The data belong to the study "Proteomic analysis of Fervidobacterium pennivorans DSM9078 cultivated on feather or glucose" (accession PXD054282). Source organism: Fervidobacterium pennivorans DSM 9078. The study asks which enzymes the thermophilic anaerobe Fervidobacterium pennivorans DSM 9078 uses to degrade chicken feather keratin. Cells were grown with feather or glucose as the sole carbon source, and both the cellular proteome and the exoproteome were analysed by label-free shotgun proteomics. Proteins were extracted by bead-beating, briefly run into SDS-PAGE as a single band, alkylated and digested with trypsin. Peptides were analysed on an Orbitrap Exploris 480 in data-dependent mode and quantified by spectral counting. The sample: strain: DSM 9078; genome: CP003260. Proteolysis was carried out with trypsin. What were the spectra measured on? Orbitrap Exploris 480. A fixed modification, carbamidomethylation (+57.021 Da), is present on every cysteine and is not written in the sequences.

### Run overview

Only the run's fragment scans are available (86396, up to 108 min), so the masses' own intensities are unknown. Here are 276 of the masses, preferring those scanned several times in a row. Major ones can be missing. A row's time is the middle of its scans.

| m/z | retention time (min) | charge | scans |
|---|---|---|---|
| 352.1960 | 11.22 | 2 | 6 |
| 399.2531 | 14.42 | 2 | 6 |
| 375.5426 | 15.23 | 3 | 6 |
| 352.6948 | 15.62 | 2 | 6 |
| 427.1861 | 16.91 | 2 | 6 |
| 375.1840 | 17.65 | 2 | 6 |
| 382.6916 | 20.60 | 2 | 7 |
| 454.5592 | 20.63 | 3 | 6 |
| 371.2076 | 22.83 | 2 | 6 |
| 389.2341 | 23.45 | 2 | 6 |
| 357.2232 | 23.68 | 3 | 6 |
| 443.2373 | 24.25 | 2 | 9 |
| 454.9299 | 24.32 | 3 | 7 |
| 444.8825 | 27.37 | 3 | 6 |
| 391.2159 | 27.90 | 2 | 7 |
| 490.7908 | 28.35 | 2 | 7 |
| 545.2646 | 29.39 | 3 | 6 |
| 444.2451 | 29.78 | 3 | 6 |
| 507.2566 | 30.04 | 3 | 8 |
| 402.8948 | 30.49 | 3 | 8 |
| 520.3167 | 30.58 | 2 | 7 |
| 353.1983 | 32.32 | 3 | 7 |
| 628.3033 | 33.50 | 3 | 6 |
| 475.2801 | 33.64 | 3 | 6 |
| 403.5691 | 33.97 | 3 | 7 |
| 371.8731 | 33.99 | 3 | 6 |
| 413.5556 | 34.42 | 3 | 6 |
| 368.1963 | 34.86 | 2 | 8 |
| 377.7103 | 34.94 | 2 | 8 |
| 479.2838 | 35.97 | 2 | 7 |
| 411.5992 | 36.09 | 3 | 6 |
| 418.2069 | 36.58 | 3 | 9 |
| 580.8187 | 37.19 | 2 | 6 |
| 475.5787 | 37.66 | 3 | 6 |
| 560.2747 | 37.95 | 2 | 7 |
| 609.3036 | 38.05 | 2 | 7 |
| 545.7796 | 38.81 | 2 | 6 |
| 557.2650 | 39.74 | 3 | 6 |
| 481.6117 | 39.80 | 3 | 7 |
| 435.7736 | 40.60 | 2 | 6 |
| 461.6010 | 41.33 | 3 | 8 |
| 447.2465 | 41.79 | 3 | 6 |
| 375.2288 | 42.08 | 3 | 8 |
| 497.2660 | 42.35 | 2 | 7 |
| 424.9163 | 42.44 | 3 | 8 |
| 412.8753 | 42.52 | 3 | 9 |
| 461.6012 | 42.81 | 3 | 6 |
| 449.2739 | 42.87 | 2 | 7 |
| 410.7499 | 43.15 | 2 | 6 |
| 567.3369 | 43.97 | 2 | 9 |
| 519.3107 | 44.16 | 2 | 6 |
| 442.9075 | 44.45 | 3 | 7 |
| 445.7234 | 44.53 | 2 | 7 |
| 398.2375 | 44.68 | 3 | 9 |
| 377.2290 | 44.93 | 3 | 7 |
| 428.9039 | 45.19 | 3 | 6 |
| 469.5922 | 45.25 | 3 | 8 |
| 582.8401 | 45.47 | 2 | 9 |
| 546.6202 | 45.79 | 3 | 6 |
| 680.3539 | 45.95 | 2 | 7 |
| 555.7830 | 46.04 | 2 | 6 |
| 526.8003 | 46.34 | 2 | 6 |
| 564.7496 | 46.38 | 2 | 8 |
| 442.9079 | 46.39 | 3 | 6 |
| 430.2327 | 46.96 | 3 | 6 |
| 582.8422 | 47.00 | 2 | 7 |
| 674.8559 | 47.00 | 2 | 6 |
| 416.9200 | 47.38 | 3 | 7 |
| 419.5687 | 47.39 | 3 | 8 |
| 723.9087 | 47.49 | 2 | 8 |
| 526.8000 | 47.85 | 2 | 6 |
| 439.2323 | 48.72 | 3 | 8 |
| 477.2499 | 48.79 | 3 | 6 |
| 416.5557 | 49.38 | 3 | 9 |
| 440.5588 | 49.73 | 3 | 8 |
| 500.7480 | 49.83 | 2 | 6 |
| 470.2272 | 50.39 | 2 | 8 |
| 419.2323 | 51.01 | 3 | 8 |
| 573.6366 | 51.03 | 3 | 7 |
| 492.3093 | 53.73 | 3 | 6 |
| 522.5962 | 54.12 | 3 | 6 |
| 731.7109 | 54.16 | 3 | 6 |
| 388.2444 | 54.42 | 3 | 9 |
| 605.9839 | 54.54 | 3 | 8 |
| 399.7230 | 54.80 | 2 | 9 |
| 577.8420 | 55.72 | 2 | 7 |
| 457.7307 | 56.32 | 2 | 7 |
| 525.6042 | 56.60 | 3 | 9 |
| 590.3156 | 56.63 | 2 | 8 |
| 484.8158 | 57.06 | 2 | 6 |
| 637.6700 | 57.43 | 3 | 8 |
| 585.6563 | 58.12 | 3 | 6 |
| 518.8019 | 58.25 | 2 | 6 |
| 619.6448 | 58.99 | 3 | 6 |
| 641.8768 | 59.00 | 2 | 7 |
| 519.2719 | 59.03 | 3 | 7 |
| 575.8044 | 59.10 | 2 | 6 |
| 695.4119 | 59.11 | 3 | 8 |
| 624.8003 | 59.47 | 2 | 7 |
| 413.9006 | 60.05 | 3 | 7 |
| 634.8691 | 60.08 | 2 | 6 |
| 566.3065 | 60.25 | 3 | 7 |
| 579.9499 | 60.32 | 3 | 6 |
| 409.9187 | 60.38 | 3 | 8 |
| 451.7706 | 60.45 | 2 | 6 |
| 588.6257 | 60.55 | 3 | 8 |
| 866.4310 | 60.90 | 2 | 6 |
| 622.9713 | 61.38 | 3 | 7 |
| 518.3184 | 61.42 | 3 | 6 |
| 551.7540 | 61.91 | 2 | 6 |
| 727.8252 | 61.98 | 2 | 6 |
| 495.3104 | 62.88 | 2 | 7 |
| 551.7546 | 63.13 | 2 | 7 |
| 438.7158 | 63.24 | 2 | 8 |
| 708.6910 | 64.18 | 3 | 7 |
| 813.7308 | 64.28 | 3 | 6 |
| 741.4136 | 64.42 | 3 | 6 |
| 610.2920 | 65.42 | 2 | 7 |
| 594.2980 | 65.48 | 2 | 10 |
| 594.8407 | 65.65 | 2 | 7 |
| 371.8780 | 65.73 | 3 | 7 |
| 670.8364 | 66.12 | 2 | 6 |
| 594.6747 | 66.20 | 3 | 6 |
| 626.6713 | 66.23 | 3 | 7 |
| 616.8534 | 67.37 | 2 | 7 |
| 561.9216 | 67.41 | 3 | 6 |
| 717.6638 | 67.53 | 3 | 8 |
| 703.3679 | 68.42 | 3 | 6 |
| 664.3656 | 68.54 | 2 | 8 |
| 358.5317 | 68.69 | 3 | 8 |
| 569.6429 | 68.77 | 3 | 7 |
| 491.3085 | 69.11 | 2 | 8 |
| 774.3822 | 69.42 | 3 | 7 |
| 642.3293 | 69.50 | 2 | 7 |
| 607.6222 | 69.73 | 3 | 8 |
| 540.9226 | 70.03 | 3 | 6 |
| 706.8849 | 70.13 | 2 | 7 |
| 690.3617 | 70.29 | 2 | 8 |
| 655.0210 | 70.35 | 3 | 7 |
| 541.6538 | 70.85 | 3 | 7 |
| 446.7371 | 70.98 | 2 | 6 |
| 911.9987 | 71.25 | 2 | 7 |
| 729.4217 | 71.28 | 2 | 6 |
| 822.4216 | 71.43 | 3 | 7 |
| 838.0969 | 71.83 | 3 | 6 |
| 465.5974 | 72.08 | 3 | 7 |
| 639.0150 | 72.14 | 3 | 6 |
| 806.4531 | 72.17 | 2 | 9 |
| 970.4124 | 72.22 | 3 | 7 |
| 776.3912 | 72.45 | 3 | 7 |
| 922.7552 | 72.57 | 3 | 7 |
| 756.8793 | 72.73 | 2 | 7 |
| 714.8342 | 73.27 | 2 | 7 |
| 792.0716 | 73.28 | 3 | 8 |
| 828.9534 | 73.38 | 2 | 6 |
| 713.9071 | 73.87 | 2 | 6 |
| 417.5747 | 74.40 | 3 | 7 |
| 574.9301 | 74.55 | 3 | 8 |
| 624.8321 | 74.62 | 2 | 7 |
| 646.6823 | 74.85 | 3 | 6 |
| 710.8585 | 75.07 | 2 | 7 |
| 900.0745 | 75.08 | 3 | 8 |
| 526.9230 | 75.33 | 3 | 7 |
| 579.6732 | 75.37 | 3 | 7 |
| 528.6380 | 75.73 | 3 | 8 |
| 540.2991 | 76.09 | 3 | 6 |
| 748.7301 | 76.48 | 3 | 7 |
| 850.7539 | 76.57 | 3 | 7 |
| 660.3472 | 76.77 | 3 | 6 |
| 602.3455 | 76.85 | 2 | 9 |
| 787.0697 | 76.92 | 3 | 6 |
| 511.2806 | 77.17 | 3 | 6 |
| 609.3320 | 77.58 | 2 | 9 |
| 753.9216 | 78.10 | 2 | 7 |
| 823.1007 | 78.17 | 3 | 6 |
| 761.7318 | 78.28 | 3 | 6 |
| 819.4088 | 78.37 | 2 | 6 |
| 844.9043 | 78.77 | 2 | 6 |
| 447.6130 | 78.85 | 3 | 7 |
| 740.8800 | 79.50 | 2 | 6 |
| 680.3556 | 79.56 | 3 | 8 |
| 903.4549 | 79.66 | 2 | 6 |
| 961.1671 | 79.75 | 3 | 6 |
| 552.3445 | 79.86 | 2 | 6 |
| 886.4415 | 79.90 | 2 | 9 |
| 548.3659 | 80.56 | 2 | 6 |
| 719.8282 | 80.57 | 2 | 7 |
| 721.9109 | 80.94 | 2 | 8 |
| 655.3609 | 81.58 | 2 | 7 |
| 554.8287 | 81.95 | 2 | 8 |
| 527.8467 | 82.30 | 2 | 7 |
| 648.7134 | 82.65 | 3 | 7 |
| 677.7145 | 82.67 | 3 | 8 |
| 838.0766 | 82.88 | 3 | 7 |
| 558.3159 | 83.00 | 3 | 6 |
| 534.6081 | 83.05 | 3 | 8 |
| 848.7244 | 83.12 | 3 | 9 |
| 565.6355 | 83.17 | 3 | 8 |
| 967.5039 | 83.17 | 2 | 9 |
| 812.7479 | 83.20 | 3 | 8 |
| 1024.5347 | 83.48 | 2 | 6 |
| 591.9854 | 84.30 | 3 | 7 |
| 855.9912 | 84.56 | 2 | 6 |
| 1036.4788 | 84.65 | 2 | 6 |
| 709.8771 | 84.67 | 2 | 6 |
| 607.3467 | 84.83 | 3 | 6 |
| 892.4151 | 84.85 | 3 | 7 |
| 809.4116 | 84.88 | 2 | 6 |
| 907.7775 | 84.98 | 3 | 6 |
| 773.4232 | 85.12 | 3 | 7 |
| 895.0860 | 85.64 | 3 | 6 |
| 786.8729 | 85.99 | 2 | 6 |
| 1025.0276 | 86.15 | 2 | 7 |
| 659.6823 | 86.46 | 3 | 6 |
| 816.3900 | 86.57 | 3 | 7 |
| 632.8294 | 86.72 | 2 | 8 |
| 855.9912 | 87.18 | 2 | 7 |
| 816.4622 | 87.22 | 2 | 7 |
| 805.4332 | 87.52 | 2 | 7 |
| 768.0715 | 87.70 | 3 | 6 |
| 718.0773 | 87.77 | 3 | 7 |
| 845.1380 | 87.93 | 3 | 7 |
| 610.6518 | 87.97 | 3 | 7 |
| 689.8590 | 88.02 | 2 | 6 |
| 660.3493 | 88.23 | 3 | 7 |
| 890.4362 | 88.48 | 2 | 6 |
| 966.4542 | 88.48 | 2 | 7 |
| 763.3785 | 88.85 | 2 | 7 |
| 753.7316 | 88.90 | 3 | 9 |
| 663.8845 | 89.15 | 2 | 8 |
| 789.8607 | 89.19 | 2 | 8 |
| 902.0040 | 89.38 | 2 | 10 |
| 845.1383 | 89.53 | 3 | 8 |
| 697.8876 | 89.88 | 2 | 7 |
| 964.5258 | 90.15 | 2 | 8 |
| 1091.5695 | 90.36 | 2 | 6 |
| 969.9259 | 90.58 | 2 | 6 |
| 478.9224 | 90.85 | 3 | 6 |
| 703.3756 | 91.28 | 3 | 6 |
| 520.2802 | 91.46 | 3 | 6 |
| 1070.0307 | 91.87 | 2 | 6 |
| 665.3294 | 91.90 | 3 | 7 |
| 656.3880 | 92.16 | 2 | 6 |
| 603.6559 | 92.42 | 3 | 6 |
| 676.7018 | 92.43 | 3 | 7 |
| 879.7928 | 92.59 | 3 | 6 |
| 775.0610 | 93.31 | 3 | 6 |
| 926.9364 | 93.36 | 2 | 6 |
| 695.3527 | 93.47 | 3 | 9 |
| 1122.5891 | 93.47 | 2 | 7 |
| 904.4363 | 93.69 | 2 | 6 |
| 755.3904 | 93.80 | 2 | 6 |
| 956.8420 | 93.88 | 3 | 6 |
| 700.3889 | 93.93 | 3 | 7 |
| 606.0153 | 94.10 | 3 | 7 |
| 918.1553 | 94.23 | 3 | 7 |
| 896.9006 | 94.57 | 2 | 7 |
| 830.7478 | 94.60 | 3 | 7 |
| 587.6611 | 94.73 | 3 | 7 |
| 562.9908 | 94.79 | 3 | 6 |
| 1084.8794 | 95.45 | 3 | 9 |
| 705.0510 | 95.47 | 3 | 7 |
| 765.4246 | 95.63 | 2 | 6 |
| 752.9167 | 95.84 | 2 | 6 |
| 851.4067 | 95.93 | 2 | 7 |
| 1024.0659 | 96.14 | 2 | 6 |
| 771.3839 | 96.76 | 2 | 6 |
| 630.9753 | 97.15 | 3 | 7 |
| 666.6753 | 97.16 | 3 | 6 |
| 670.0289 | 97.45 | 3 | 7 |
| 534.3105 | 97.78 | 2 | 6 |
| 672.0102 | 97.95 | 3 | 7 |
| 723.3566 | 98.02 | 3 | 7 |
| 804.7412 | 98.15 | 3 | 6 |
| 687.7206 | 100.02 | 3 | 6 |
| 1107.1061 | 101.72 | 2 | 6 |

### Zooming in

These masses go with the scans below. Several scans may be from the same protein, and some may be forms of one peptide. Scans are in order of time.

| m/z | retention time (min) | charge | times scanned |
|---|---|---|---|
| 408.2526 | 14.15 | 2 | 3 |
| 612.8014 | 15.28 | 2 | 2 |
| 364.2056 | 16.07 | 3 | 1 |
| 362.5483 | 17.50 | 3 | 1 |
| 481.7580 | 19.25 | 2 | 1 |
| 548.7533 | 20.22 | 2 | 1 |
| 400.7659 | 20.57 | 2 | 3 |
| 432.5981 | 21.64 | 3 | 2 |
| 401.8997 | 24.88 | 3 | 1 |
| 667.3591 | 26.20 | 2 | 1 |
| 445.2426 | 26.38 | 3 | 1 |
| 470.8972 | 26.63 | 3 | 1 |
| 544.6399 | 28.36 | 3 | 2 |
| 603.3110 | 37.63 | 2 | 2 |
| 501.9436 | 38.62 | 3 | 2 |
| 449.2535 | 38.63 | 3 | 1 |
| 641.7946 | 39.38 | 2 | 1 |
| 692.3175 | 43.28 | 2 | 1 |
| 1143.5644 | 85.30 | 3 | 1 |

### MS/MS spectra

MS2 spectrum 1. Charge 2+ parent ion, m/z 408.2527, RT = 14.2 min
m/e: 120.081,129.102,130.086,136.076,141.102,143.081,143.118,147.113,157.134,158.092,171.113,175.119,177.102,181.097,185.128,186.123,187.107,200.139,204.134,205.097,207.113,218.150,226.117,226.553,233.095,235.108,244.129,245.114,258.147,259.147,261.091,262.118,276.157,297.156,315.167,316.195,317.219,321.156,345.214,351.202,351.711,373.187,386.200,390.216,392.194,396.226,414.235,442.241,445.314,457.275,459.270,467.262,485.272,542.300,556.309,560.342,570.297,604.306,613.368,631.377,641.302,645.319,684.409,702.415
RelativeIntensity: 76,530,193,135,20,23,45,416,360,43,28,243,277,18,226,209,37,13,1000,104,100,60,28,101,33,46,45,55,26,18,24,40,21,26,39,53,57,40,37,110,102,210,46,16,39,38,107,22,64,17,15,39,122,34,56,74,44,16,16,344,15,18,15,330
Candidate: LAADKVAK
Assignment confidence: confident
Other candidates: nothing close
Source protein: Small ribosomal subunit protein uS11 (rpsK, H9UD71)
Identified fragments: 129.102 (y(1)-H2O); 130.086 (y(1)-NH3); 147.113 (y(1)); 157.134 (a(2)); 185.128 (b(2)); 200.139 (y(2)-H2O); 218.150 (y(2)); 315.167 (internal ADK); 316.195 (y(6)²⁺); 317.219 (y(3)); 351.711 (y(7)²⁺); 414.235 (internal ADKV); 445.314 (y(4)); 560.342 (y(5)); 613.368 (y(6)-H2O); 631.377 (y(6)); 684.409 (y(7)-H2O); 702.415 (y(7))

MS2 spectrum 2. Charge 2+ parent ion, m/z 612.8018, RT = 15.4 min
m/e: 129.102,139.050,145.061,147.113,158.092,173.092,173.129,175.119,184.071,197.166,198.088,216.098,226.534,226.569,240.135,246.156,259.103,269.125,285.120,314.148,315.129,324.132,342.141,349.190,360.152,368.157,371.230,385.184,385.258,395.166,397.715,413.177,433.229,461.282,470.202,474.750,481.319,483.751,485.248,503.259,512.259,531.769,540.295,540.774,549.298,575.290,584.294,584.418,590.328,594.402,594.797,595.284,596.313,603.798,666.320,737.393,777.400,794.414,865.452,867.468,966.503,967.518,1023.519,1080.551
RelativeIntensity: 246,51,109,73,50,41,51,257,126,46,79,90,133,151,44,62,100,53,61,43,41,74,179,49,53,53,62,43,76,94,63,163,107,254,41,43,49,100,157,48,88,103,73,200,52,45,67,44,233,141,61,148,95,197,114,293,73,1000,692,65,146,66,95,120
Candidate: GSGGTAGFEGTRK
Assignment confidence: confident
Other candidates: nothing close
Source protein: Small ribosomal subunit protein uS11 (rpsK, H9UD71)
Identified fragments: 129.102 (y(1)-H2O); 145.061 (b(2)); 147.113 (y(1)); 173.092 (internal TA); 184.071 (b(3)-H2O); 198.088 (internal GGT-H2O); 216.098 (internal GGT); 259.103 (b(4)); 342.141 (b(5)-H2O); 360.152 (b(5)); 397.715 (y(7)²⁺); 413.177 (b(6)-H2O); 433.229 (y(8)²⁺); 461.282 (y(4)); 470.202 (b(7)-H2O); 474.750 (y(9)-H2O²⁺); 483.751 (y(9)²⁺); 503.259 (y(10)-H2O²⁺); 512.259 (y(10)²⁺); 531.769 (y(11)-H2O²⁺); 540.774 (y(11)²⁺); 575.290 (y(12)-H2O²⁺); 584.294 (y(12)²⁺); 590.328 (y(5)); 603.798 (p-H2O²⁺); 737.393 (y(6)); 777.400 (y(7)-NH3); 794.414 (y(7)); 865.452 (y(8)); 966.503 (y(9)); 1023.519 (y(10)); 1080.551 (y(11))

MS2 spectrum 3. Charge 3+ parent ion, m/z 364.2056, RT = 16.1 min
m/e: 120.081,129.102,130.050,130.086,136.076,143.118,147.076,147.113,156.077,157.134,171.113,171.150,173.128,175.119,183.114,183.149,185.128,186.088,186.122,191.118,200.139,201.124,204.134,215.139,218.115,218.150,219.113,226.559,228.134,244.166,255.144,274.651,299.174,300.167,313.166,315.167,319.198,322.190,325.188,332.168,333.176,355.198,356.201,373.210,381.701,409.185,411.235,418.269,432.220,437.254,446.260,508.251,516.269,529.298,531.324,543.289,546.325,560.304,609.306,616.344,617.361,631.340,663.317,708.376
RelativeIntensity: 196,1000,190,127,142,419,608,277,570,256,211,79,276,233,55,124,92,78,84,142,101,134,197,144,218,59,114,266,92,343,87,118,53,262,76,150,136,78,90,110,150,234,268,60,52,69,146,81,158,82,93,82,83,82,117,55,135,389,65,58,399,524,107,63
Candidate: KVTVDHGVVH
Assignment confidence: fairly confident
Other candidates: nothing close
Source protein: Small ribosomal subunit protein uS11 (rpsK, H9UD71)
Identified fragments: 156.077 (y(1)); 255.144 (y(2)); 274.651 (y(5)²⁺); 332.168 (y(6)²⁺); 381.701 (y(7)²⁺); 411.235 (y(4)); 432.220 (y(8)²⁺); 663.317 (y(6))

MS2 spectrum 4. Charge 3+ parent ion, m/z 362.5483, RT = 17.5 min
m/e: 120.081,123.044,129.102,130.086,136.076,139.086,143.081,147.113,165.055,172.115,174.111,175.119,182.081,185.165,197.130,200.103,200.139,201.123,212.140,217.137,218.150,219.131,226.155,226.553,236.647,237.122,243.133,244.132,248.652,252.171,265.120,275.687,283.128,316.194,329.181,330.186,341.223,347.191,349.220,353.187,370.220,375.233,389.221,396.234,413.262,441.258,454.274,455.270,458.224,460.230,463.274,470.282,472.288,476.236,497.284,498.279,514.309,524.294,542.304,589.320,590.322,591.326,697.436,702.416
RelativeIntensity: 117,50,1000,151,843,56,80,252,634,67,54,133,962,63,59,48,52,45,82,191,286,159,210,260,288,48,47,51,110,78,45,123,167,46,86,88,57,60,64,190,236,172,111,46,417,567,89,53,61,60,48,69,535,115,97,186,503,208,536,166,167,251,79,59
Relative to scan 1, the neutral mass is about 270.13 Da heavier. Recurring here: scan 1's y(1), y(2), y(6)²⁺ and y(7). Moved by the same mass: that scan's b(2) to 455.270 (b(5) here).
Candidate: AAQLAADKVAK
Assignment confidence: leaning
Other candidates: nothing close
Source protein: Small ribosomal subunit protein uS11 (rpsK, H9UD71), if the peptide is right
Identified fragments: 129.102 (y(1)-H2O); 130.086 (y(1)-NH3); 143.081 (b(2)); 147.113 (y(1)); 200.139 (y(2)-H2O); 201.123 (y(2)-NH3); 218.150 (y(2)); 316.194 (y(6)²⁺); 455.270 (b(5)); 463.274 (y(9)-H2O²⁺); 472.288 (y(9)²⁺); 702.416 (y(7))

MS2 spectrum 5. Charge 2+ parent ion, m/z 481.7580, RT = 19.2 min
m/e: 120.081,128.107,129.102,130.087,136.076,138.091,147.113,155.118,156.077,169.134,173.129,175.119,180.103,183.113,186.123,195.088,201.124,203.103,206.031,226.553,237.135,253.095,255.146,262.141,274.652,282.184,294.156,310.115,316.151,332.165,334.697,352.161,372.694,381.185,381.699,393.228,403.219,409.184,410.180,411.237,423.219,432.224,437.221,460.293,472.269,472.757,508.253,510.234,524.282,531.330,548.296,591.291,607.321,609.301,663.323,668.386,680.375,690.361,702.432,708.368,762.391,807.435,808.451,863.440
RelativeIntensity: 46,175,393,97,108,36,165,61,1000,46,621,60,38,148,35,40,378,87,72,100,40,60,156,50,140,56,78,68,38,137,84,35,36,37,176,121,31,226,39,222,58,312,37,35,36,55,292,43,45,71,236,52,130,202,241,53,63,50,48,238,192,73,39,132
Against scan 3, the neutral mass is about 128.09 Da lighter. Recurring here: that scan's y(1), y(2), y(4), y(5)²⁺, y(6), y(6)²⁺, y(7)²⁺ and y(8)²⁺.
Candidate: VTVDHGVVH
Assignment confidence: confident
Other candidates: nothing close
Source protein: Small ribosomal subunit protein uS11 (rpsK, H9UD71)
Identified fragments: 156.077 (y(1)); 173.129 (a(2)); 183.113 (b(2)-H2O); 195.088 (internal HG); 201.124 (b(2)); 237.135 (y(2)-H2O); 253.095 (internal DH); 255.146 (y(2)); 274.652 (y(5)²⁺); 282.184 (b(3)-H2O); 294.156 (internal HGV); 310.115 (internal DHG); 316.151 (internal TVD); 332.165 (y(6)²⁺); 352.161 (internal VDH); 372.694 (y(7)-H2O²⁺); 381.699 (y(7)²⁺); 393.228 (y(4)-H2O); 409.184 (internal VDHG); 411.237 (y(4)); 423.219 (y(8)-H2O²⁺); 432.224 (y(8)²⁺); 472.757 (p-H2O²⁺); 548.296 (y(5)); 591.291 (b(6)-H2O); 609.301 (b(6)); 663.323 (y(6)); 680.375 (a(7)); 690.361 (b(7)-H2O); 708.368 (b(7)); 762.391 (y(7)); 807.435 (b(8)); 863.440 (y(8))

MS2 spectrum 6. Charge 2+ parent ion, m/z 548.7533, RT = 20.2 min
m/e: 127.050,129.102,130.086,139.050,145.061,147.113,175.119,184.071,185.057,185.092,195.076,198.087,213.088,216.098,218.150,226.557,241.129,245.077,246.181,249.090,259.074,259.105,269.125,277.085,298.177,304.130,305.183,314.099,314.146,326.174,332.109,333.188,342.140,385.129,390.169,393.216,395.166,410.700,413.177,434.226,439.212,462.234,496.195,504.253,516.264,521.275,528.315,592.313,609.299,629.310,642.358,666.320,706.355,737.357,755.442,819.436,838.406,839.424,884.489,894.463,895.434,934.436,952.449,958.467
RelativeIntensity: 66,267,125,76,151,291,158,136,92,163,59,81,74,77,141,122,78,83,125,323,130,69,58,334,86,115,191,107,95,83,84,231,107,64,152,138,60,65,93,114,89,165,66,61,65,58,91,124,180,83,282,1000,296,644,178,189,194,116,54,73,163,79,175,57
Relative to scan 2, this peptide measures about 128.10 Da lighter. Shared peaks include scan 2's b(2) and b(4). Shifted by that mass: scan 2's y(4) to 333.188 (y(3) here), y(5) to 462.234 (y(4) here), y(6) to 609.299 (y(5) here), y(7) to 666.320 (y(6) here), y(8) to 737.357 (y(7) here).
Candidate: GSGGTAGFEGTR
Assignment confidence: confident
Other candidates: nothing close
Source protein: Small ribosomal subunit protein uS11 (rpsK, H9UD71)
Identified fragments: 127.050 (b(2)-H2O); 145.061 (b(2)); 175.119 (y(1)); 184.071 (b(3)-H2O); 198.087 (internal GGT-H2O); 216.098 (internal GGT); 259.105 (b(4)); 333.188 (y(3)); 342.140 (b(5)-H2O); 410.700 (y(8)-H2O²⁺); 413.177 (b(6)-H2O); 439.212 (y(9)-H2O²⁺); 462.234 (y(4)); 609.299 (y(5)); 666.320 (y(6)); 737.357 (y(7)); 838.406 (y(8)); 895.434 (y(9)); 934.436 (y(10)-H2O); 952.449 (y(10))

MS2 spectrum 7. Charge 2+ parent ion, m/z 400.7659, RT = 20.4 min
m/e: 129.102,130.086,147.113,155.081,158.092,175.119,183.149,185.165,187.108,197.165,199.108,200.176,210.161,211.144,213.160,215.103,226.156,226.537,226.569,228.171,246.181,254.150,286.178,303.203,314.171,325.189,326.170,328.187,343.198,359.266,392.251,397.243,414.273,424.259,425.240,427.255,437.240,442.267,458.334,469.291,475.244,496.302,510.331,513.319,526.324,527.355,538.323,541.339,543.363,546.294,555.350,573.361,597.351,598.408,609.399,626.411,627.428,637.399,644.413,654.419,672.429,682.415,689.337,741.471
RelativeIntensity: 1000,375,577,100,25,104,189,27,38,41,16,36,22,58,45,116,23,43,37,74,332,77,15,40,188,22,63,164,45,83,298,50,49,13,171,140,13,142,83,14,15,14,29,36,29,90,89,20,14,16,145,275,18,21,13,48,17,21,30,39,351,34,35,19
Candidate: KVDVIVK
Assignment confidence: confident
Other candidates: nothing close
Source protein: Small ribosomal subunit protein uS11 (rpsK, H9UD71)
Identified fragments: 129.102 (y(1)-H2O); 130.086 (y(1)-NH3); 147.113 (y(1)); 185.165 (internal VI-CO); 187.108 (internal VD-CO); 200.176 (a(2)); 210.161 (b(2)-H2O); 211.144 (b(2)-NH3); 213.160 (internal VI); 215.103 (internal VD); 228.171 (b(2)); 246.181 (y(2)); 314.171 (internal VDV); 325.189 (b(3)-H2O); 326.170 (b(3)-NH3); 328.187 (internal DVI); 343.198 (b(3)); 359.266 (y(3)); 392.251 (p-NH3²⁺); 414.273 (a(4)); 424.259 (b(4)-H2O); 425.240 (b(4)-NH3); 427.255 (internal VDVI); 442.267 (b(4)); 458.334 (y(4)); 527.355 (a(5)); 538.323 (b(5)-NH3); 555.350 (b(5)); 573.361 (y(5)); 654.419 (b(6)); 672.429 (y(6))

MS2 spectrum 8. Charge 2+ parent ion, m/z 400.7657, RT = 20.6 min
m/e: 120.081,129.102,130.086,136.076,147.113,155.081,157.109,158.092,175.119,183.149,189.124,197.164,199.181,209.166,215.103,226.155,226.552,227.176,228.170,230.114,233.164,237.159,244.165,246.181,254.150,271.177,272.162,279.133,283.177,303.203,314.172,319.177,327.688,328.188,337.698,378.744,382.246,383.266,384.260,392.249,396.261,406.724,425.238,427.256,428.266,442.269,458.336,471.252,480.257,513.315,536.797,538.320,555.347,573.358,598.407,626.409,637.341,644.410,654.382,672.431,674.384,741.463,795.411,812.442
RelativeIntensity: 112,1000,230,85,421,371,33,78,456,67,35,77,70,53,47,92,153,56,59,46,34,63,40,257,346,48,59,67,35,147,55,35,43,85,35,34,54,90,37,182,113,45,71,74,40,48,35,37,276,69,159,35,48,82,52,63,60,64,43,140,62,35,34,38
Same precursor as scan 7 and at about the same time. Recurring here: scan 7's b(2), b(4), b(5), y(1), y(2), y(4), y(5) and y(6).
Candidate: KVDVIVK
Assignment confidence: confident
Other candidates: nothing close
Source protein: Small ribosomal subunit protein uS11 (rpsK, H9UD71)
Identified fragments: 129.102 (y(1)-H2O); 130.086 (y(1)-NH3); 147.113 (y(1)); 228.170 (b(2)); 246.181 (y(2)); 314.172 (internal VDV); 328.188 (internal DVI); 392.249 (p-NH3²⁺); 425.238 (b(4)-NH3); 427.256 (internal VDVI); 442.269 (b(4)); 458.336 (y(4)); 538.320 (b(5)-NH3); 555.347 (b(5)); 573.358 (y(5)); 672.431 (y(6))

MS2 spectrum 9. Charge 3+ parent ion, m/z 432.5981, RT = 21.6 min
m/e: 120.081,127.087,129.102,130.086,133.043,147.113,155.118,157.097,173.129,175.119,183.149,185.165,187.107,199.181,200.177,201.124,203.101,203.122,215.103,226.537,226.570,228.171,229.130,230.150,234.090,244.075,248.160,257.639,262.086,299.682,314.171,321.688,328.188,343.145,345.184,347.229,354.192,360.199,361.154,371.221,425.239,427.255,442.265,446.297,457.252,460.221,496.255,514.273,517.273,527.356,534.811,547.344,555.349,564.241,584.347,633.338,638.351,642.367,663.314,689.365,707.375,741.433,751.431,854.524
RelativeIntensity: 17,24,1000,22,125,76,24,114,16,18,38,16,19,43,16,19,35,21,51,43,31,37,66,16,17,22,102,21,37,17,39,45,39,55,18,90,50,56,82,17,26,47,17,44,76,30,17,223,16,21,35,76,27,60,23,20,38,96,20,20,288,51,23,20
Compared with scan 7, this peptide measures about 495.26 Da heavier. Recurring here: scan 7's b(2), b(4) and b(5). Moved by the same mass: scan 7's y(1) to 642.367 (y(7) here), y(2) to 741.433 (y(8) here), y(3) to 854.524 (y(9) here).
Candidate: KVDVIVKGPGAGR
Assignment confidence: confident
Other candidates: nothing close
Source protein: Small ribosomal subunit protein uS11 (rpsK, H9UD71)
Identified fragments: 175.119 (y(1)); 200.177 (a(2)); 228.171 (b(2)); 229.130 (y(5)²⁺); 257.639 (y(6)²⁺); 314.171 (internal VDV); 321.688 (y(7)²⁺); 328.188 (internal DVI); 360.199 (y(4)); 371.221 (y(8)²⁺); 425.239 (b(4)-NH3); 427.255 (internal VDVI); 442.265 (b(4)); 457.252 (y(5)); 514.273 (y(6)); 527.356 (a(5)); 534.811 (y(11)²⁺); 555.349 (b(5)); 584.347 (y(12)²⁺); 642.367 (y(7)); 741.433 (y(8)); 854.524 (y(9))
Probably co-isolated: GVCTVVTK/2 at m/z 432.24, with 147.113 (y(1)); 157.097 (b(2)); 248.160 (y(2)); 347.229 (y(3)); 446.297 (y(4)); 547.344 (y(5)); 707.375 (y(6))

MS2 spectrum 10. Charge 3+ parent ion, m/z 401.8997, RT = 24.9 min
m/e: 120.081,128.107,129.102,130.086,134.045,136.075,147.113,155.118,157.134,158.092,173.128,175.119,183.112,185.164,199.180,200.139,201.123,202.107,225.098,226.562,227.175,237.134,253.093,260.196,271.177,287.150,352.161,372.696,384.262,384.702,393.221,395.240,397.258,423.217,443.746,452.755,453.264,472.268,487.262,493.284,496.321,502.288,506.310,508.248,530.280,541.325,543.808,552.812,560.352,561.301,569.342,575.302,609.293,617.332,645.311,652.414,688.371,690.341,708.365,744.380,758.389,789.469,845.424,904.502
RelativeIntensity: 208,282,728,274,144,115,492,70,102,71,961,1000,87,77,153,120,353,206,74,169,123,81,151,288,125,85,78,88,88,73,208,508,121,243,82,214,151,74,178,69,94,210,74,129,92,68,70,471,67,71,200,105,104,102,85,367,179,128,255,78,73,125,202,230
Compared with scan 5, this peptide measures about 241.18 Da heavier. Recurring here: that scan's b(2), b(6) and b(7). Shifted by that mass, divided by the ion's charge: that scan's y(1) to 397.258 (y(3) here), y(2) to 496.321 (y(4) here), y(4) to 652.414 (y(6) here), y(5) to 789.469 (y(7) here), y(5)²⁺ to 395.240 (y(7)²⁺ here).
Candidate: VTVDHGVVHIK
Assignment confidence: confident
Other candidates: nothing close
Source protein: Small ribosomal subunit protein uS11 (rpsK, H9UD71)
Identified fragments: 129.102 (y(1)-H2O); 130.086 (y(1)-NH3); 147.113 (y(1)); 173.128 (a(2)); 183.112 (b(2)-H2O); 201.123 (b(2)); 225.098 (internal DH-CO); 237.134 (internal VH); 253.093 (internal DH); 260.196 (y(2)); 352.161 (internal VDH); 395.240 (y(7)²⁺); 397.258 (y(3)); 443.746 (y(8)-H2O²⁺); 452.755 (y(8)²⁺); 493.284 (y(9)-H2O²⁺); 496.321 (y(4)); 502.288 (y(9)²⁺); 543.808 (y(10)-H2O²⁺); 552.812 (y(10)²⁺); 609.293 (b(6)); 652.414 (y(6)); 708.365 (b(7)); 789.469 (y(7)); 904.502 (y(8))

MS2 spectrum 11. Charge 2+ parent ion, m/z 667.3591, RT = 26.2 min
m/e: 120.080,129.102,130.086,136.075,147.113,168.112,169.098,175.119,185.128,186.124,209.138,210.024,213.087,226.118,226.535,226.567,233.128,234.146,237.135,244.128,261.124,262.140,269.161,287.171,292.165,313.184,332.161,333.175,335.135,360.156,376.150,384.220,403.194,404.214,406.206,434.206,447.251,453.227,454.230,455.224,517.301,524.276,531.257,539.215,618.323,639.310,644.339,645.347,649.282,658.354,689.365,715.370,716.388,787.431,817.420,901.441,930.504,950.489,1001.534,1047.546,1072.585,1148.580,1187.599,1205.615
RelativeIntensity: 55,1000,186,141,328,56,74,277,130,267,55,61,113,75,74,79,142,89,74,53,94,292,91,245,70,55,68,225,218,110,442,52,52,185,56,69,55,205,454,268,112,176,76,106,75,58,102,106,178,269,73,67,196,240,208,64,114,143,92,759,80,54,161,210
Candidate: KGTPYAAQLAADK
Assignment confidence: confident
Other candidates: nothing close
Source protein: Small ribosomal subunit protein uS11 (rpsK, H9UD71)
Identified fragments: 129.102 (y(1)-H2O); 130.086 (y(1)-NH3); 136.075 (imm. Y); 147.113 (y(1)); 168.112 (b(2)-H2O); 169.098 (b(2)-NH3); 185.128 (internal LA); 186.124 (b(2)); 233.128 (internal PY-CO); 244.128 (y(2)-H2O); 261.124 (internal PY); 262.140 (y(2)); 269.161 (b(3)-H2O); 287.171 (b(3)); 313.184 (internal AQL); 332.161 (internal PYA); 333.175 (y(3)); 384.220 (b(4)); 404.214 (y(4)); 434.206 (internal YAAQ); 517.301 (y(5)); 524.276 (y(10)²⁺); 531.257 (internal PYAAQ); 618.323 (b(6)); 644.339 (internal PYAAQL); 658.354 (p-H2O²⁺); 689.365 (b(7)); 716.388 (y(7)); 787.431 (y(8)); 817.420 (b(8)); 930.504 (b(9)); 950.489 (y(9)); 1001.534 (b(10)); 1047.546 (y(10)); 1072.585 (b(11)); 1187.599 (b(12)); 1205.615 (y(12))

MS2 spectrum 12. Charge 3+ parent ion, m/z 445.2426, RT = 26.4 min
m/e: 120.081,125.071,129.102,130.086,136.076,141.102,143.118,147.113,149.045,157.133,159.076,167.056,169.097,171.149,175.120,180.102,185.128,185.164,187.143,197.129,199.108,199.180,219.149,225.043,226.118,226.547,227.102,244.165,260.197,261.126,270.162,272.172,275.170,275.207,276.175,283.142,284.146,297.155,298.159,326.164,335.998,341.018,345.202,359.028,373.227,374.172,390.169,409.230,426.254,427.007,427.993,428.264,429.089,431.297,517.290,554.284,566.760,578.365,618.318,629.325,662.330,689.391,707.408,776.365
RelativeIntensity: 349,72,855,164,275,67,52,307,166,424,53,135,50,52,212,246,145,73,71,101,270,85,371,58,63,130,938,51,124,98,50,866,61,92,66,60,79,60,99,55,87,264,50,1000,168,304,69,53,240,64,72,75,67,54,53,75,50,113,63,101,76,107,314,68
The same neutral mass as scan 11, at another charge and at about the same time. Recurring here: that scan's b(6), y(1) and y(5).
Candidate: KGTPYAAQLAADK
Assignment confidence: fairly confident
Other candidates: nothing close
Source protein: Small ribosomal subunit protein uS11 (rpsK, H9UD71)
Identified fragments: 129.102 (y(1)-H2O); 130.086 (y(1)-NH3); 136.076 (imm. Y); 147.113 (y(1)); 169.097 (b(2)-NH3); 517.290 (y(5)); 618.318 (b(6))

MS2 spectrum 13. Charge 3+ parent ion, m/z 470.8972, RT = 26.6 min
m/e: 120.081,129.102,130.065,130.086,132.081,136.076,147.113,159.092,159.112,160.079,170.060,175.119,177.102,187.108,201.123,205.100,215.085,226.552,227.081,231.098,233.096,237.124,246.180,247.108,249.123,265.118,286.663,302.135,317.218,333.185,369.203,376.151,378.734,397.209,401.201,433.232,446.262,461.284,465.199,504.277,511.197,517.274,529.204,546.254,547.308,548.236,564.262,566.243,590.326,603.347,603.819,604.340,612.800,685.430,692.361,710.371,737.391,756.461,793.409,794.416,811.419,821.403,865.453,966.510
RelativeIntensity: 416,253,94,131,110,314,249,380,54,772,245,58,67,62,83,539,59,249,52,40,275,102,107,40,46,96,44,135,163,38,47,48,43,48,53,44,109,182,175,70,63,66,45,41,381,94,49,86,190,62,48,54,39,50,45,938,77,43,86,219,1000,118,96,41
Against scan 2, this peptide measures about 186.08 Da heavier. The peaks in common include scan 2's y(1), y(4), y(5), y(6), y(7), y(8), y(8)²⁺ and y(9).
Candidate: WGSGGTAGFEGTRK
Assignment confidence: confident
Other candidates: nothing close
Source protein: Small ribosomal subunit protein uS11 (rpsK, H9UD71)
Identified fragments: 120.081 (imm. F); 129.102 (y(1)-H2O); 130.086 (y(1)-NH3); 147.113 (y(1)); 159.092 (imm. W); 286.663 (y(5)-H2O²⁺); 369.203 (y(6)²⁺); 433.232 (y(8)²⁺); 461.284 (y(4)); 590.326 (y(5)); 612.800 (y(13)²⁺); 737.391 (y(6)); 794.416 (y(7)); 865.453 (y(8)); 966.510 (y(9))

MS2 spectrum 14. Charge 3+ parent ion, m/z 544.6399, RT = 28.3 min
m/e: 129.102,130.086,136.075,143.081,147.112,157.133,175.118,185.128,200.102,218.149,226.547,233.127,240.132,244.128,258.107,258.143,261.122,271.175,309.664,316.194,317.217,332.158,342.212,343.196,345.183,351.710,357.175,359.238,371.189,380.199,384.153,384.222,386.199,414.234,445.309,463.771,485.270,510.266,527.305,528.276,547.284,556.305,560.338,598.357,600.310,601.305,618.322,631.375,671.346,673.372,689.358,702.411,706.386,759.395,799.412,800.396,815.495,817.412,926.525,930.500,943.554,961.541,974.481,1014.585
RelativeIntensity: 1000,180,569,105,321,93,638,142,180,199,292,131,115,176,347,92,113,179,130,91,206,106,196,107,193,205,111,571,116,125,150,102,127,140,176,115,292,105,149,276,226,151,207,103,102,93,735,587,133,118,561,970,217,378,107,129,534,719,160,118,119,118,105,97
Relative to scan 12, this peptide measures about 298.19 Da heavier. Shared peaks include that scan's b(6) and y(1). Shifted by that mass: scan 12's y(5) to 815.495 (y(8) here).
Candidate: KGTPYAAQLAADKVAK
Assignment confidence: confident
Other candidates: nothing close
Source protein: Small ribosomal subunit protein uS11 (rpsK, H9UD71)
Identified fragments: 129.102 (y(1)-H2O); 130.086 (y(1)-NH3); 136.075 (imm. Y); 143.081 (internal AA); 147.112 (y(1)); 157.133 (internal LA-CO); 185.128 (internal LA); 200.102 (internal AQ); 218.149 (y(2)); 233.127 (internal PY-CO); 244.128 (internal DK); 258.107 (internal AAD); 261.122 (internal PY); 309.664 (b(6)²⁺); 316.194 (y(6)²⁺); 317.217 (y(3)); 332.158 (internal PYA); 343.196 (y(7)-NH3²⁺); 345.183 (b(7)²⁺); 351.710 (y(7)²⁺); 371.189 (internal LAAD); 384.222 (b(4)); 386.199 (internal AADK); 414.234 (internal ADKV); 445.309 (y(4)); 463.771 (y(9)-NH3²⁺); 528.276 (b(11)-NH3²⁺); 547.284 (b(5)); 560.338 (y(5)); 600.310 (b(6)-H2O); 618.322 (b(6)); 631.375 (y(6)); 671.346 (b(7)-H2O); 673.372 (y(13)²⁺); 689.358 (b(7)); 702.411 (y(7)); 799.412 (b(8)-H2O); 800.396 (b(8)-NH3); 815.495 (y(8)); 817.412 (b(8)); 926.525 (y(9)-NH3); 930.500 (b(9)); 943.554 (y(9)); 1014.585 (y(10))

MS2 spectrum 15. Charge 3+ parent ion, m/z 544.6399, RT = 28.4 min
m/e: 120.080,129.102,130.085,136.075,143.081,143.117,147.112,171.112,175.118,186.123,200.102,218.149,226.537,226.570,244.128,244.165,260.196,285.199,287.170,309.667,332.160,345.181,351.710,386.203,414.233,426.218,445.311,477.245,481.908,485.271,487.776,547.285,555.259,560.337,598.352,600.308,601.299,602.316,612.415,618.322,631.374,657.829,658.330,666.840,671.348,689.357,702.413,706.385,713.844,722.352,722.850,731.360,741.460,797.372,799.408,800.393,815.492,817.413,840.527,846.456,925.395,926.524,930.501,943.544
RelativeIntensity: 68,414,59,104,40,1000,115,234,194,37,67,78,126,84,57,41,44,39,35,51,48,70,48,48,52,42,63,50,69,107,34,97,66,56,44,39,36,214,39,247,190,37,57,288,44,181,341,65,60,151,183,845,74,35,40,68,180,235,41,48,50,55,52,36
The same precursor as scan 14 and at about the same time. Shared peaks include scan 14's y(2), y(4), y(5), y(6), y(7), y(7)²⁺, y(8) and y(9).
Candidate: KGTPYAAQLAADKVAK
Assignment confidence: confident
Other candidates: nothing close
Source protein: Small ribosomal subunit protein uS11 (rpsK, H9UD71)
Identified fragments: 129.102 (y(1)-H2O); 130.085 (y(1)-NH3); 136.075 (imm. Y); 147.112 (y(1)); 186.123 (b(2)); 218.149 (y(2)); 287.170 (b(3)); 309.667 (b(6)²⁺); 332.160 (internal PYA); 345.181 (b(7)²⁺); 351.710 (y(7)²⁺); 386.203 (internal AADK); 414.233 (internal ADKV); 445.311 (y(4)); 547.285 (b(5)); 560.337 (y(5)); 600.308 (b(6)-H2O); 601.299 (b(6)-NH3); 618.322 (b(6)); 631.374 (y(6)); 671.348 (b(7)-H2O); 689.357 (b(7)); 702.413 (y(7)); 799.408 (b(8)-H2O); 800.393 (b(8)-NH3); 815.492 (y(8)); 817.413 (b(8)); 926.524 (y(9)-NH3); 930.501 (b(9)); 943.544 (y(9))

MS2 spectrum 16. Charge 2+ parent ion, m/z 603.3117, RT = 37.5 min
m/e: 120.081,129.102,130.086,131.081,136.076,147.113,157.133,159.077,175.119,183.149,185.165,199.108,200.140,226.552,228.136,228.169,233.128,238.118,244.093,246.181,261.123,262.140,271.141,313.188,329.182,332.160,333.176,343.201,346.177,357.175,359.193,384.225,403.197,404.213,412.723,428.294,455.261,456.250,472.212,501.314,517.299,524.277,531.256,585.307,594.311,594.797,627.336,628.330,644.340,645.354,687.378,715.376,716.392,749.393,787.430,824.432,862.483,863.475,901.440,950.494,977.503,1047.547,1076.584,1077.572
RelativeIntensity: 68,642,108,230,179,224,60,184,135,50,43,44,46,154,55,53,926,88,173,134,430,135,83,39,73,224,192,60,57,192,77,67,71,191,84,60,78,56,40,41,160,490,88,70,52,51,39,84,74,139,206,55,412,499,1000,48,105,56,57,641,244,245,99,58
Against scan 11, the neutral mass is about 128.09 Da lighter. Shared peaks include scan 11's y(3), y(4), y(5), y(7), y(8), y(9), y(10) and y(10)²⁺. Moved by the same mass: that scan's b(3) to 159.077 (b(2) here).
Candidate: GTPYAAQLAADK
Assignment confidence: confident
Other candidates: nothing close
Source protein: Small ribosomal subunit protein uS11 (rpsK, H9UD71)
Identified fragments: 129.102 (y(1)-H2O); 130.086 (y(1)-NH3); 131.081 (a(2)); 136.076 (imm. Y); 147.113 (y(1)); 159.077 (b(2)); 199.108 (internal TP); 228.136 (a(3)); 233.128 (internal PY-CO); 238.118 (b(3)-H2O); 261.123 (internal PY); 262.140 (y(2)); 271.141 (internal AAQ); 313.188 (internal AQL); 332.160 (internal PYA); 333.176 (y(3)); 384.225 (internal AAQL); 403.197 (internal PYAA); 404.213 (y(4)); 517.299 (y(5)); 524.277 (y(10)²⁺); 531.256 (internal PYAAQ); 594.311 (p-H2O²⁺); 594.797 (p-NH3²⁺); 628.330 (y(6)-NH3); 644.340 (internal PYAAQL); 645.354 (y(6)); 716.392 (y(7)); 787.430 (y(8)); 950.494 (y(9)); 1047.547 (y(10))

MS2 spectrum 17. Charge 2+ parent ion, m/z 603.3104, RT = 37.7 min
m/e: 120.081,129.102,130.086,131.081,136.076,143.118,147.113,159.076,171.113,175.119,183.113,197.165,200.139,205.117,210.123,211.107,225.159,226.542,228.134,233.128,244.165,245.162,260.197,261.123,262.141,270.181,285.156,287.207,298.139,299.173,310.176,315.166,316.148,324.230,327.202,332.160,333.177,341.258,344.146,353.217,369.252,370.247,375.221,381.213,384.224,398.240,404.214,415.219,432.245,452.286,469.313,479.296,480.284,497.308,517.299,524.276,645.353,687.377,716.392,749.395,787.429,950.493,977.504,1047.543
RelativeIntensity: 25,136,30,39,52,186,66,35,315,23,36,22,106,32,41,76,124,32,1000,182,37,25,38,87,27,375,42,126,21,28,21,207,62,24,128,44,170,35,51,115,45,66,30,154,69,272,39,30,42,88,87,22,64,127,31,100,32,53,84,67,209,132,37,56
Same precursor as scan 16 and at about the same time. The peaks in common include scan 16's y(4), y(5), y(6), y(7), y(8), y(9), y(10) and y(10)²⁺.
Candidate: GTPYAAQLAADK
Assignment confidence: confident
Other candidates: nothing close
Source protein: Small ribosomal subunit protein uS11 (rpsK, H9UD71)
Identified fragments: 129.102 (y(1)-H2O); 130.086 (y(1)-NH3); 131.081 (a(2)); 136.076 (imm. Y); 147.113 (y(1)); 159.076 (b(2)); 228.134 (a(3)); 262.141 (y(2)); 315.166 (y(3)-H2O); 316.148 (y(3)-NH3); 332.160 (internal PYA); 333.177 (y(3)); 384.224 (internal AAQL); 404.214 (y(4)); 517.299 (y(5)); 524.276 (y(10)²⁺); 645.353 (y(6)); 716.392 (y(7)); 787.429 (y(8)); 950.493 (y(9)); 1047.543 (y(10))

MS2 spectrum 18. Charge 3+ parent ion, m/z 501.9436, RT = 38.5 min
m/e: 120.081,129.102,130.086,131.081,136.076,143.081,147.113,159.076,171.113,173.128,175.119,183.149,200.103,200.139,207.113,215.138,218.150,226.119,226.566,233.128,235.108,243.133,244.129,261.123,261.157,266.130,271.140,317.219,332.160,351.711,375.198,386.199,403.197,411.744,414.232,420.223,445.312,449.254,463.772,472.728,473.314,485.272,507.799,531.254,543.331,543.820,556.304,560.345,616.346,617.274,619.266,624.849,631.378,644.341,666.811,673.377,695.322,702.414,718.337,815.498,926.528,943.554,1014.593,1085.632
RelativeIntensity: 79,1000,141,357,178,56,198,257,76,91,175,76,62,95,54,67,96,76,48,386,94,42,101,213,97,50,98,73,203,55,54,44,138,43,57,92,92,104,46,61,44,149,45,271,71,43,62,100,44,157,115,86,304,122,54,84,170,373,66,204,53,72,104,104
Against scan 14, the neutral mass is about 128.09 Da lighter. Shared peaks include scan 14's y(5), y(6), y(7), y(7)²⁺, y(8), y(9), y(10) and y(13)²⁺.
Candidate: GTPYAAQLAADKVAK
Assignment confidence: confident
Other candidates: nothing close
Source protein: Small ribosomal subunit protein uS11 (rpsK, H9UD71)
Identified fragments: 129.102 (y(1)-H2O); 130.086 (y(1)-NH3); 131.081 (a(2)); 136.076 (imm. Y); 147.113 (y(1)); 159.076 (b(2)); 200.139 (y(2)-H2O); 218.150 (y(2)); 271.140 (internal AAQ); 317.219 (y(3)); 332.160 (internal PYA); 351.711 (y(7)²⁺); 403.197 (internal PYAA); 414.232 (internal ADKV); 445.312 (y(4)); 449.254 (y(13)³⁺); 463.772 (y(9)-NH3²⁺); 507.799 (y(10)²⁺); 531.254 (internal PYAAQ); 560.345 (y(5)); 624.849 (y(12)²⁺); 631.378 (y(6)); 644.341 (internal PYAAQL); 673.377 (y(13)²⁺); 702.414 (y(7)); 815.498 (y(8)); 926.528 (y(9)-NH3); 943.554 (y(9)); 1014.593 (y(10)); 1085.632 (y(11))

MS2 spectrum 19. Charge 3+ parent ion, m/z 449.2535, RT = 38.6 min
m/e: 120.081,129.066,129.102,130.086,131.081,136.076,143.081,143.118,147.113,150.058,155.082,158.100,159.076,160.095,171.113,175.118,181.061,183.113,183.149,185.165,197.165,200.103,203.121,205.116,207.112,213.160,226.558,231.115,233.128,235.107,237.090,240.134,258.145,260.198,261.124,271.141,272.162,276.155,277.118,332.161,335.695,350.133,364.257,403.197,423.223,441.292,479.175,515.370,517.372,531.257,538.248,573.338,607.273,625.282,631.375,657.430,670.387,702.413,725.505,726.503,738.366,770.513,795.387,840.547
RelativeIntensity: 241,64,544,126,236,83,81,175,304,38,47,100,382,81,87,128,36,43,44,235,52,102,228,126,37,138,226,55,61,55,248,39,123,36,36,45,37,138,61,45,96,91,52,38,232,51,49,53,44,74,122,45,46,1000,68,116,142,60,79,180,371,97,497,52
Relative to scan 18, this peptide measures about 158.07 Da lighter. Shared peaks include that scan's y(1), y(6) and y(7).
Candidate: PYAAQLAADKVAK
Assignment confidence: fairly confident
Other candidates: nothing close
Source protein: Small ribosomal subunit protein uS11 (rpsK, H9UD71)
Identified fragments: 129.102 (y(1)-H2O); 130.086 (y(1)-NH3); 136.076 (imm. Y); 147.113 (y(1)); 233.128 (a(2)); 261.124 (b(2)); 272.162 (y(5)-NH3²⁺); 332.161 (b(3)); 403.197 (b(4)); 531.257 (b(5)); 631.375 (y(6)); 702.413 (y(7))

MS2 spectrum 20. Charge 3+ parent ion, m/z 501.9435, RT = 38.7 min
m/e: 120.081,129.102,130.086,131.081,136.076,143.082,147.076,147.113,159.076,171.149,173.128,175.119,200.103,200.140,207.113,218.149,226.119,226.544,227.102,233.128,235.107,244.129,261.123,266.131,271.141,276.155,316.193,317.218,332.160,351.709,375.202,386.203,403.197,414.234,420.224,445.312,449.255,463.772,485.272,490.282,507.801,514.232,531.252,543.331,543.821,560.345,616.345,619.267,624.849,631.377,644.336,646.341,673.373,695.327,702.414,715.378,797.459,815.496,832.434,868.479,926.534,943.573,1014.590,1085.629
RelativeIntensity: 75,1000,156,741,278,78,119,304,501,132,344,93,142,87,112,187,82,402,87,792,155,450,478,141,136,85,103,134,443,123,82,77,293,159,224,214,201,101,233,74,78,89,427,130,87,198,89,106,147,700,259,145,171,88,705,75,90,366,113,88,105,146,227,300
The same precursor as scan 18 and at about the same time. Shared peaks include scan 18's y(7)²⁺, y(8), y(10), y(10)²⁺, y(11), y(12)²⁺, y(13)²⁺ and y(13)³⁺.
Candidate: GTPYAAQLAADKVAK
Assignment confidence: confident
Other candidates: nothing close
Source protein: Small ribosomal subunit protein uS11 (rpsK, H9UD71)
Identified fragments: 129.102 (y(1)-H2O); 130.086 (y(1)-NH3); 131.081 (a(2)); 136.076 (imm. Y); 143.082 (internal AA); 147.113 (y(1)); 159.076 (b(2)); 200.103 (internal AQ); 200.140 (y(2)-H2O); 207.113 (internal YA-CO); 218.149 (y(2)); 233.128 (internal PY-CO); 235.107 (internal YA); 244.129 (internal DK); 261.123 (internal PY); 271.141 (internal AAQ); 316.193 (y(6)²⁺); 317.218 (y(3)); 332.160 (internal PYA); 351.709 (y(7)²⁺); 386.203 (internal AADK); 403.197 (internal PYAA); 414.234 (internal ADKV); 445.312 (y(4)); 449.255 (y(13)³⁺); 463.772 (y(9)-NH3²⁺); 507.801 (y(10)²⁺); 531.252 (internal PYAAQ); 560.345 (y(5)); 624.849 (y(12)²⁺); 631.377 (y(6)); 644.336 (internal PYAAQL); 673.373 (y(13)²⁺); 702.414 (y(7)); 815.496 (y(8)); 926.534 (y(9)-NH3); 1014.590 (y(10)); 1085.629 (y(11))

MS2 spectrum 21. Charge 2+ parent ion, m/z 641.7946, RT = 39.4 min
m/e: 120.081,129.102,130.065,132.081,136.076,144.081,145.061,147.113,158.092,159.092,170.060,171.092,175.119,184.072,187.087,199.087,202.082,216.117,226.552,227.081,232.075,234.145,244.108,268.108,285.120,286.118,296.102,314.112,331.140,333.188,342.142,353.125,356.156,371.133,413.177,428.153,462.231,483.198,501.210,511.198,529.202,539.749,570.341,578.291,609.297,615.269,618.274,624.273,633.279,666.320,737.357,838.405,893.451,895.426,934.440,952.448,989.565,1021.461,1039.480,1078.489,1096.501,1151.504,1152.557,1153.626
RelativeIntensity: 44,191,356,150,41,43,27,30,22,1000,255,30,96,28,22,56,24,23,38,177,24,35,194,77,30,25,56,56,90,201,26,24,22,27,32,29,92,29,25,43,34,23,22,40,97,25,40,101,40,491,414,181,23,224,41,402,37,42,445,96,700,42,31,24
Relative to scan 13, the neutral mass is about 128.10 Da lighter. Moved by the same mass: that scan's y(4) to 333.188 (y(3) here), y(5) to 462.231 (y(4) here), y(6) to 609.297 (y(5) here), y(7) to 666.320 (y(6) here), y(8) to 737.357 (y(7) here).
Candidate: WGSGGTAGFEGTR
Assignment confidence: confident
Other candidates: nothing close
Source protein: Small ribosomal subunit protein uS11 (rpsK, H9UD71)
Identified fragments: 120.081 (imm. F); 145.061 (internal GS); 158.092 (y(1)-NH3); 159.092 (imm. W); 175.119 (y(1)); 184.072 (internal GSG-H2O); 202.082 (internal GSG); 244.108 (b(2)); 331.140 (b(3)); 333.188 (y(3)); 462.231 (y(4)); 539.749 (y(12)-H2O²⁺); 609.297 (y(5)); 633.279 (p-NH3²⁺); 666.320 (y(6)); 737.357 (y(7)); 838.405 (y(8)); 895.426 (y(9)); 934.440 (y(10)-H2O); 952.448 (y(10)); 1021.461 (y(11)-H2O); 1039.480 (y(11)); 1078.489 (y(12)-H2O); 1096.501 (y(12))

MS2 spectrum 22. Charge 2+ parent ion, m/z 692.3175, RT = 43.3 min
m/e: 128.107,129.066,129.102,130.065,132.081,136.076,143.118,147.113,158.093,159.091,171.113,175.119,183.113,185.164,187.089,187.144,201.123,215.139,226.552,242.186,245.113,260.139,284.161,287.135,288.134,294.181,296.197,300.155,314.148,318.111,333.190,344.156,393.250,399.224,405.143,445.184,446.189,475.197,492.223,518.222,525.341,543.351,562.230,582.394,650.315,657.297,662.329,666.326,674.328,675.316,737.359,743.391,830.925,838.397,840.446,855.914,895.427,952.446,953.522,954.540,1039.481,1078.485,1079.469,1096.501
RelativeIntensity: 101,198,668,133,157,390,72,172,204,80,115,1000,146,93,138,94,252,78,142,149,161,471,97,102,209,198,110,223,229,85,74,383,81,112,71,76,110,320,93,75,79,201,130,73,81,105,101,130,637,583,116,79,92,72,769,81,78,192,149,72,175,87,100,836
Relative to scan 21, the neutral mass is about 101.05 Da heavier. Recurring here: that scan's y(3), y(6), y(7), y(8), y(9), y(10), y(11) and y(12).
Candidate: TWGSGGTAGFEGTR
Assignment confidence: confident
Other candidates: nothing close
Source protein: Small ribosomal subunit protein uS11 (rpsK, H9UD71)
Identified fragments: 158.093 (y(1)-NH3); 159.091 (imm. W); 175.119 (y(1)); 260.139 (a(2)); 287.135 (internal GGTA); 288.134 (b(2)); 333.190 (y(3)); 666.326 (y(6)); 737.359 (y(7)); 838.397 (y(8)); 895.427 (y(9)); 952.446 (y(10)); 1039.481 (y(11)); 1078.485 (y(12)-H2O); 1079.469 (y(12)-NH3); 1096.501 (y(12))

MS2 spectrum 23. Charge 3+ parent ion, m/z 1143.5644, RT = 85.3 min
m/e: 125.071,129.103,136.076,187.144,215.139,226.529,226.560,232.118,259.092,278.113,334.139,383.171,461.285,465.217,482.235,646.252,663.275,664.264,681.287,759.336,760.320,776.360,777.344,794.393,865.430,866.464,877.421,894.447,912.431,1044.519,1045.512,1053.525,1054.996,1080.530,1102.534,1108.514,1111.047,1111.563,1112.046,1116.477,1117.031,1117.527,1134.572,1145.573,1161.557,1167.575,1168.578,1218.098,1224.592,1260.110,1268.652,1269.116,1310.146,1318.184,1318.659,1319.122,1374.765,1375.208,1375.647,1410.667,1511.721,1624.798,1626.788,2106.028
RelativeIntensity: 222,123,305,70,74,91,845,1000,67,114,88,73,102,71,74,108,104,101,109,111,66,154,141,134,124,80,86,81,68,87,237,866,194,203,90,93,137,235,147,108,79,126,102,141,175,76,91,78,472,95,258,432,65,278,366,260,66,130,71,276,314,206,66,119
Candidate: STYNNTIVTLTDPNGNVLTWGSGGTAGFEGTRK
Assignment confidence: fairly confident
Other candidates: nothing close
Source protein: Small ribosomal subunit protein uS11 (rpsK, H9UD71)
Identified fragments: 129.103 (y(1)-H2O); 136.076 (imm. Y); 334.139 (b(3)-H2O); 461.285 (y(4)); 482.235 (internal PNGNV); 663.275 (b(6)-H2O); 664.264 (b(6)-NH3); 681.287 (b(6)); 776.360 (b(7)-H2O); 777.344 (b(7)-NH3); 1044.519 (y(21)-H2O²⁺); 1053.525 (y(21)²⁺); 1080.530 (y(11)); 1102.534 (y(22)-NH3²⁺); 1111.047 (y(22)²⁺); 1161.557 (y(23)²⁺); 1167.575 (y(12)); 1168.578 (y(12)+i); 1218.098 (y(24)²⁺); 1224.592 (y(13)); 1260.110 (y(25)-NH3²⁺); 1318.184 (y(26)²⁺); 1410.667 (y(14)); 1511.721 (y(15)); 1624.798 (y(16)); 2106.028 (y(21))

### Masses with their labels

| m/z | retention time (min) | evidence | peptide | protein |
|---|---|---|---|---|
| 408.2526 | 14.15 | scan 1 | LAADKVAK | rpsK |
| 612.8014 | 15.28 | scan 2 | GSGGTAGFEGTRK | rpsK |
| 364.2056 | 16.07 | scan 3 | KVTVDHGVVH | rpsK |
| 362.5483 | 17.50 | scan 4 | AAQLAADKVAK (uncertain) | rpsK, if the peptide is right |
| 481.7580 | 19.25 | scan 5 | VTVDHGVVH | rpsK |
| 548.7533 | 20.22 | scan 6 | GSGGTAGFEGTR | rpsK |
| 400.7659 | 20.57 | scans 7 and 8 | KVDVIVK | rpsK |
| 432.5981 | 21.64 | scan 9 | KVDVIVKGPGAGR | rpsK |
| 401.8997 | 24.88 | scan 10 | VTVDHGVVHIK | rpsK |
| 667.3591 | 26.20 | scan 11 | KGTPYAAQLAADK | rpsK |
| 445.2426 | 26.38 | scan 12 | KGTPYAAQLAADK | rpsK |
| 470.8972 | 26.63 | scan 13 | WGSGGTAGFEGTRK | rpsK |
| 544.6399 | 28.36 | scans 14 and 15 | KGTPYAAQLAADKVAK | rpsK |
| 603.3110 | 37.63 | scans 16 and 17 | GTPYAAQLAADK | rpsK |
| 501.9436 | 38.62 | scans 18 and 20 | GTPYAAQLAADKVAK | rpsK |
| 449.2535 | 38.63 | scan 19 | PYAAQLAADKVAK | rpsK |
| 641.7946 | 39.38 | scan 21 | WGSGGTAGFEGTR | rpsK |
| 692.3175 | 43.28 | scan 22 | TWGSGGTAGFEGTR | rpsK |
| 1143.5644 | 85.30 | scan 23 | STYNNTIVTLTDPNGNVLTWGSGGTAGFEGTRK | rpsK |

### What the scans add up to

- Scans 1, 2, 3, 5, 6, 7, 8, 9, 10, 11, 12, 13, 14, 15, 16, 17, 18, 19, 20, 21, 22 and 23: 17 peptides of Small ribosomal subunit protein uS11 (rpsK, H9UD71). These scans cover residues 13-72 and 81-93 of its 129 residues. Scan 4 may belong here too.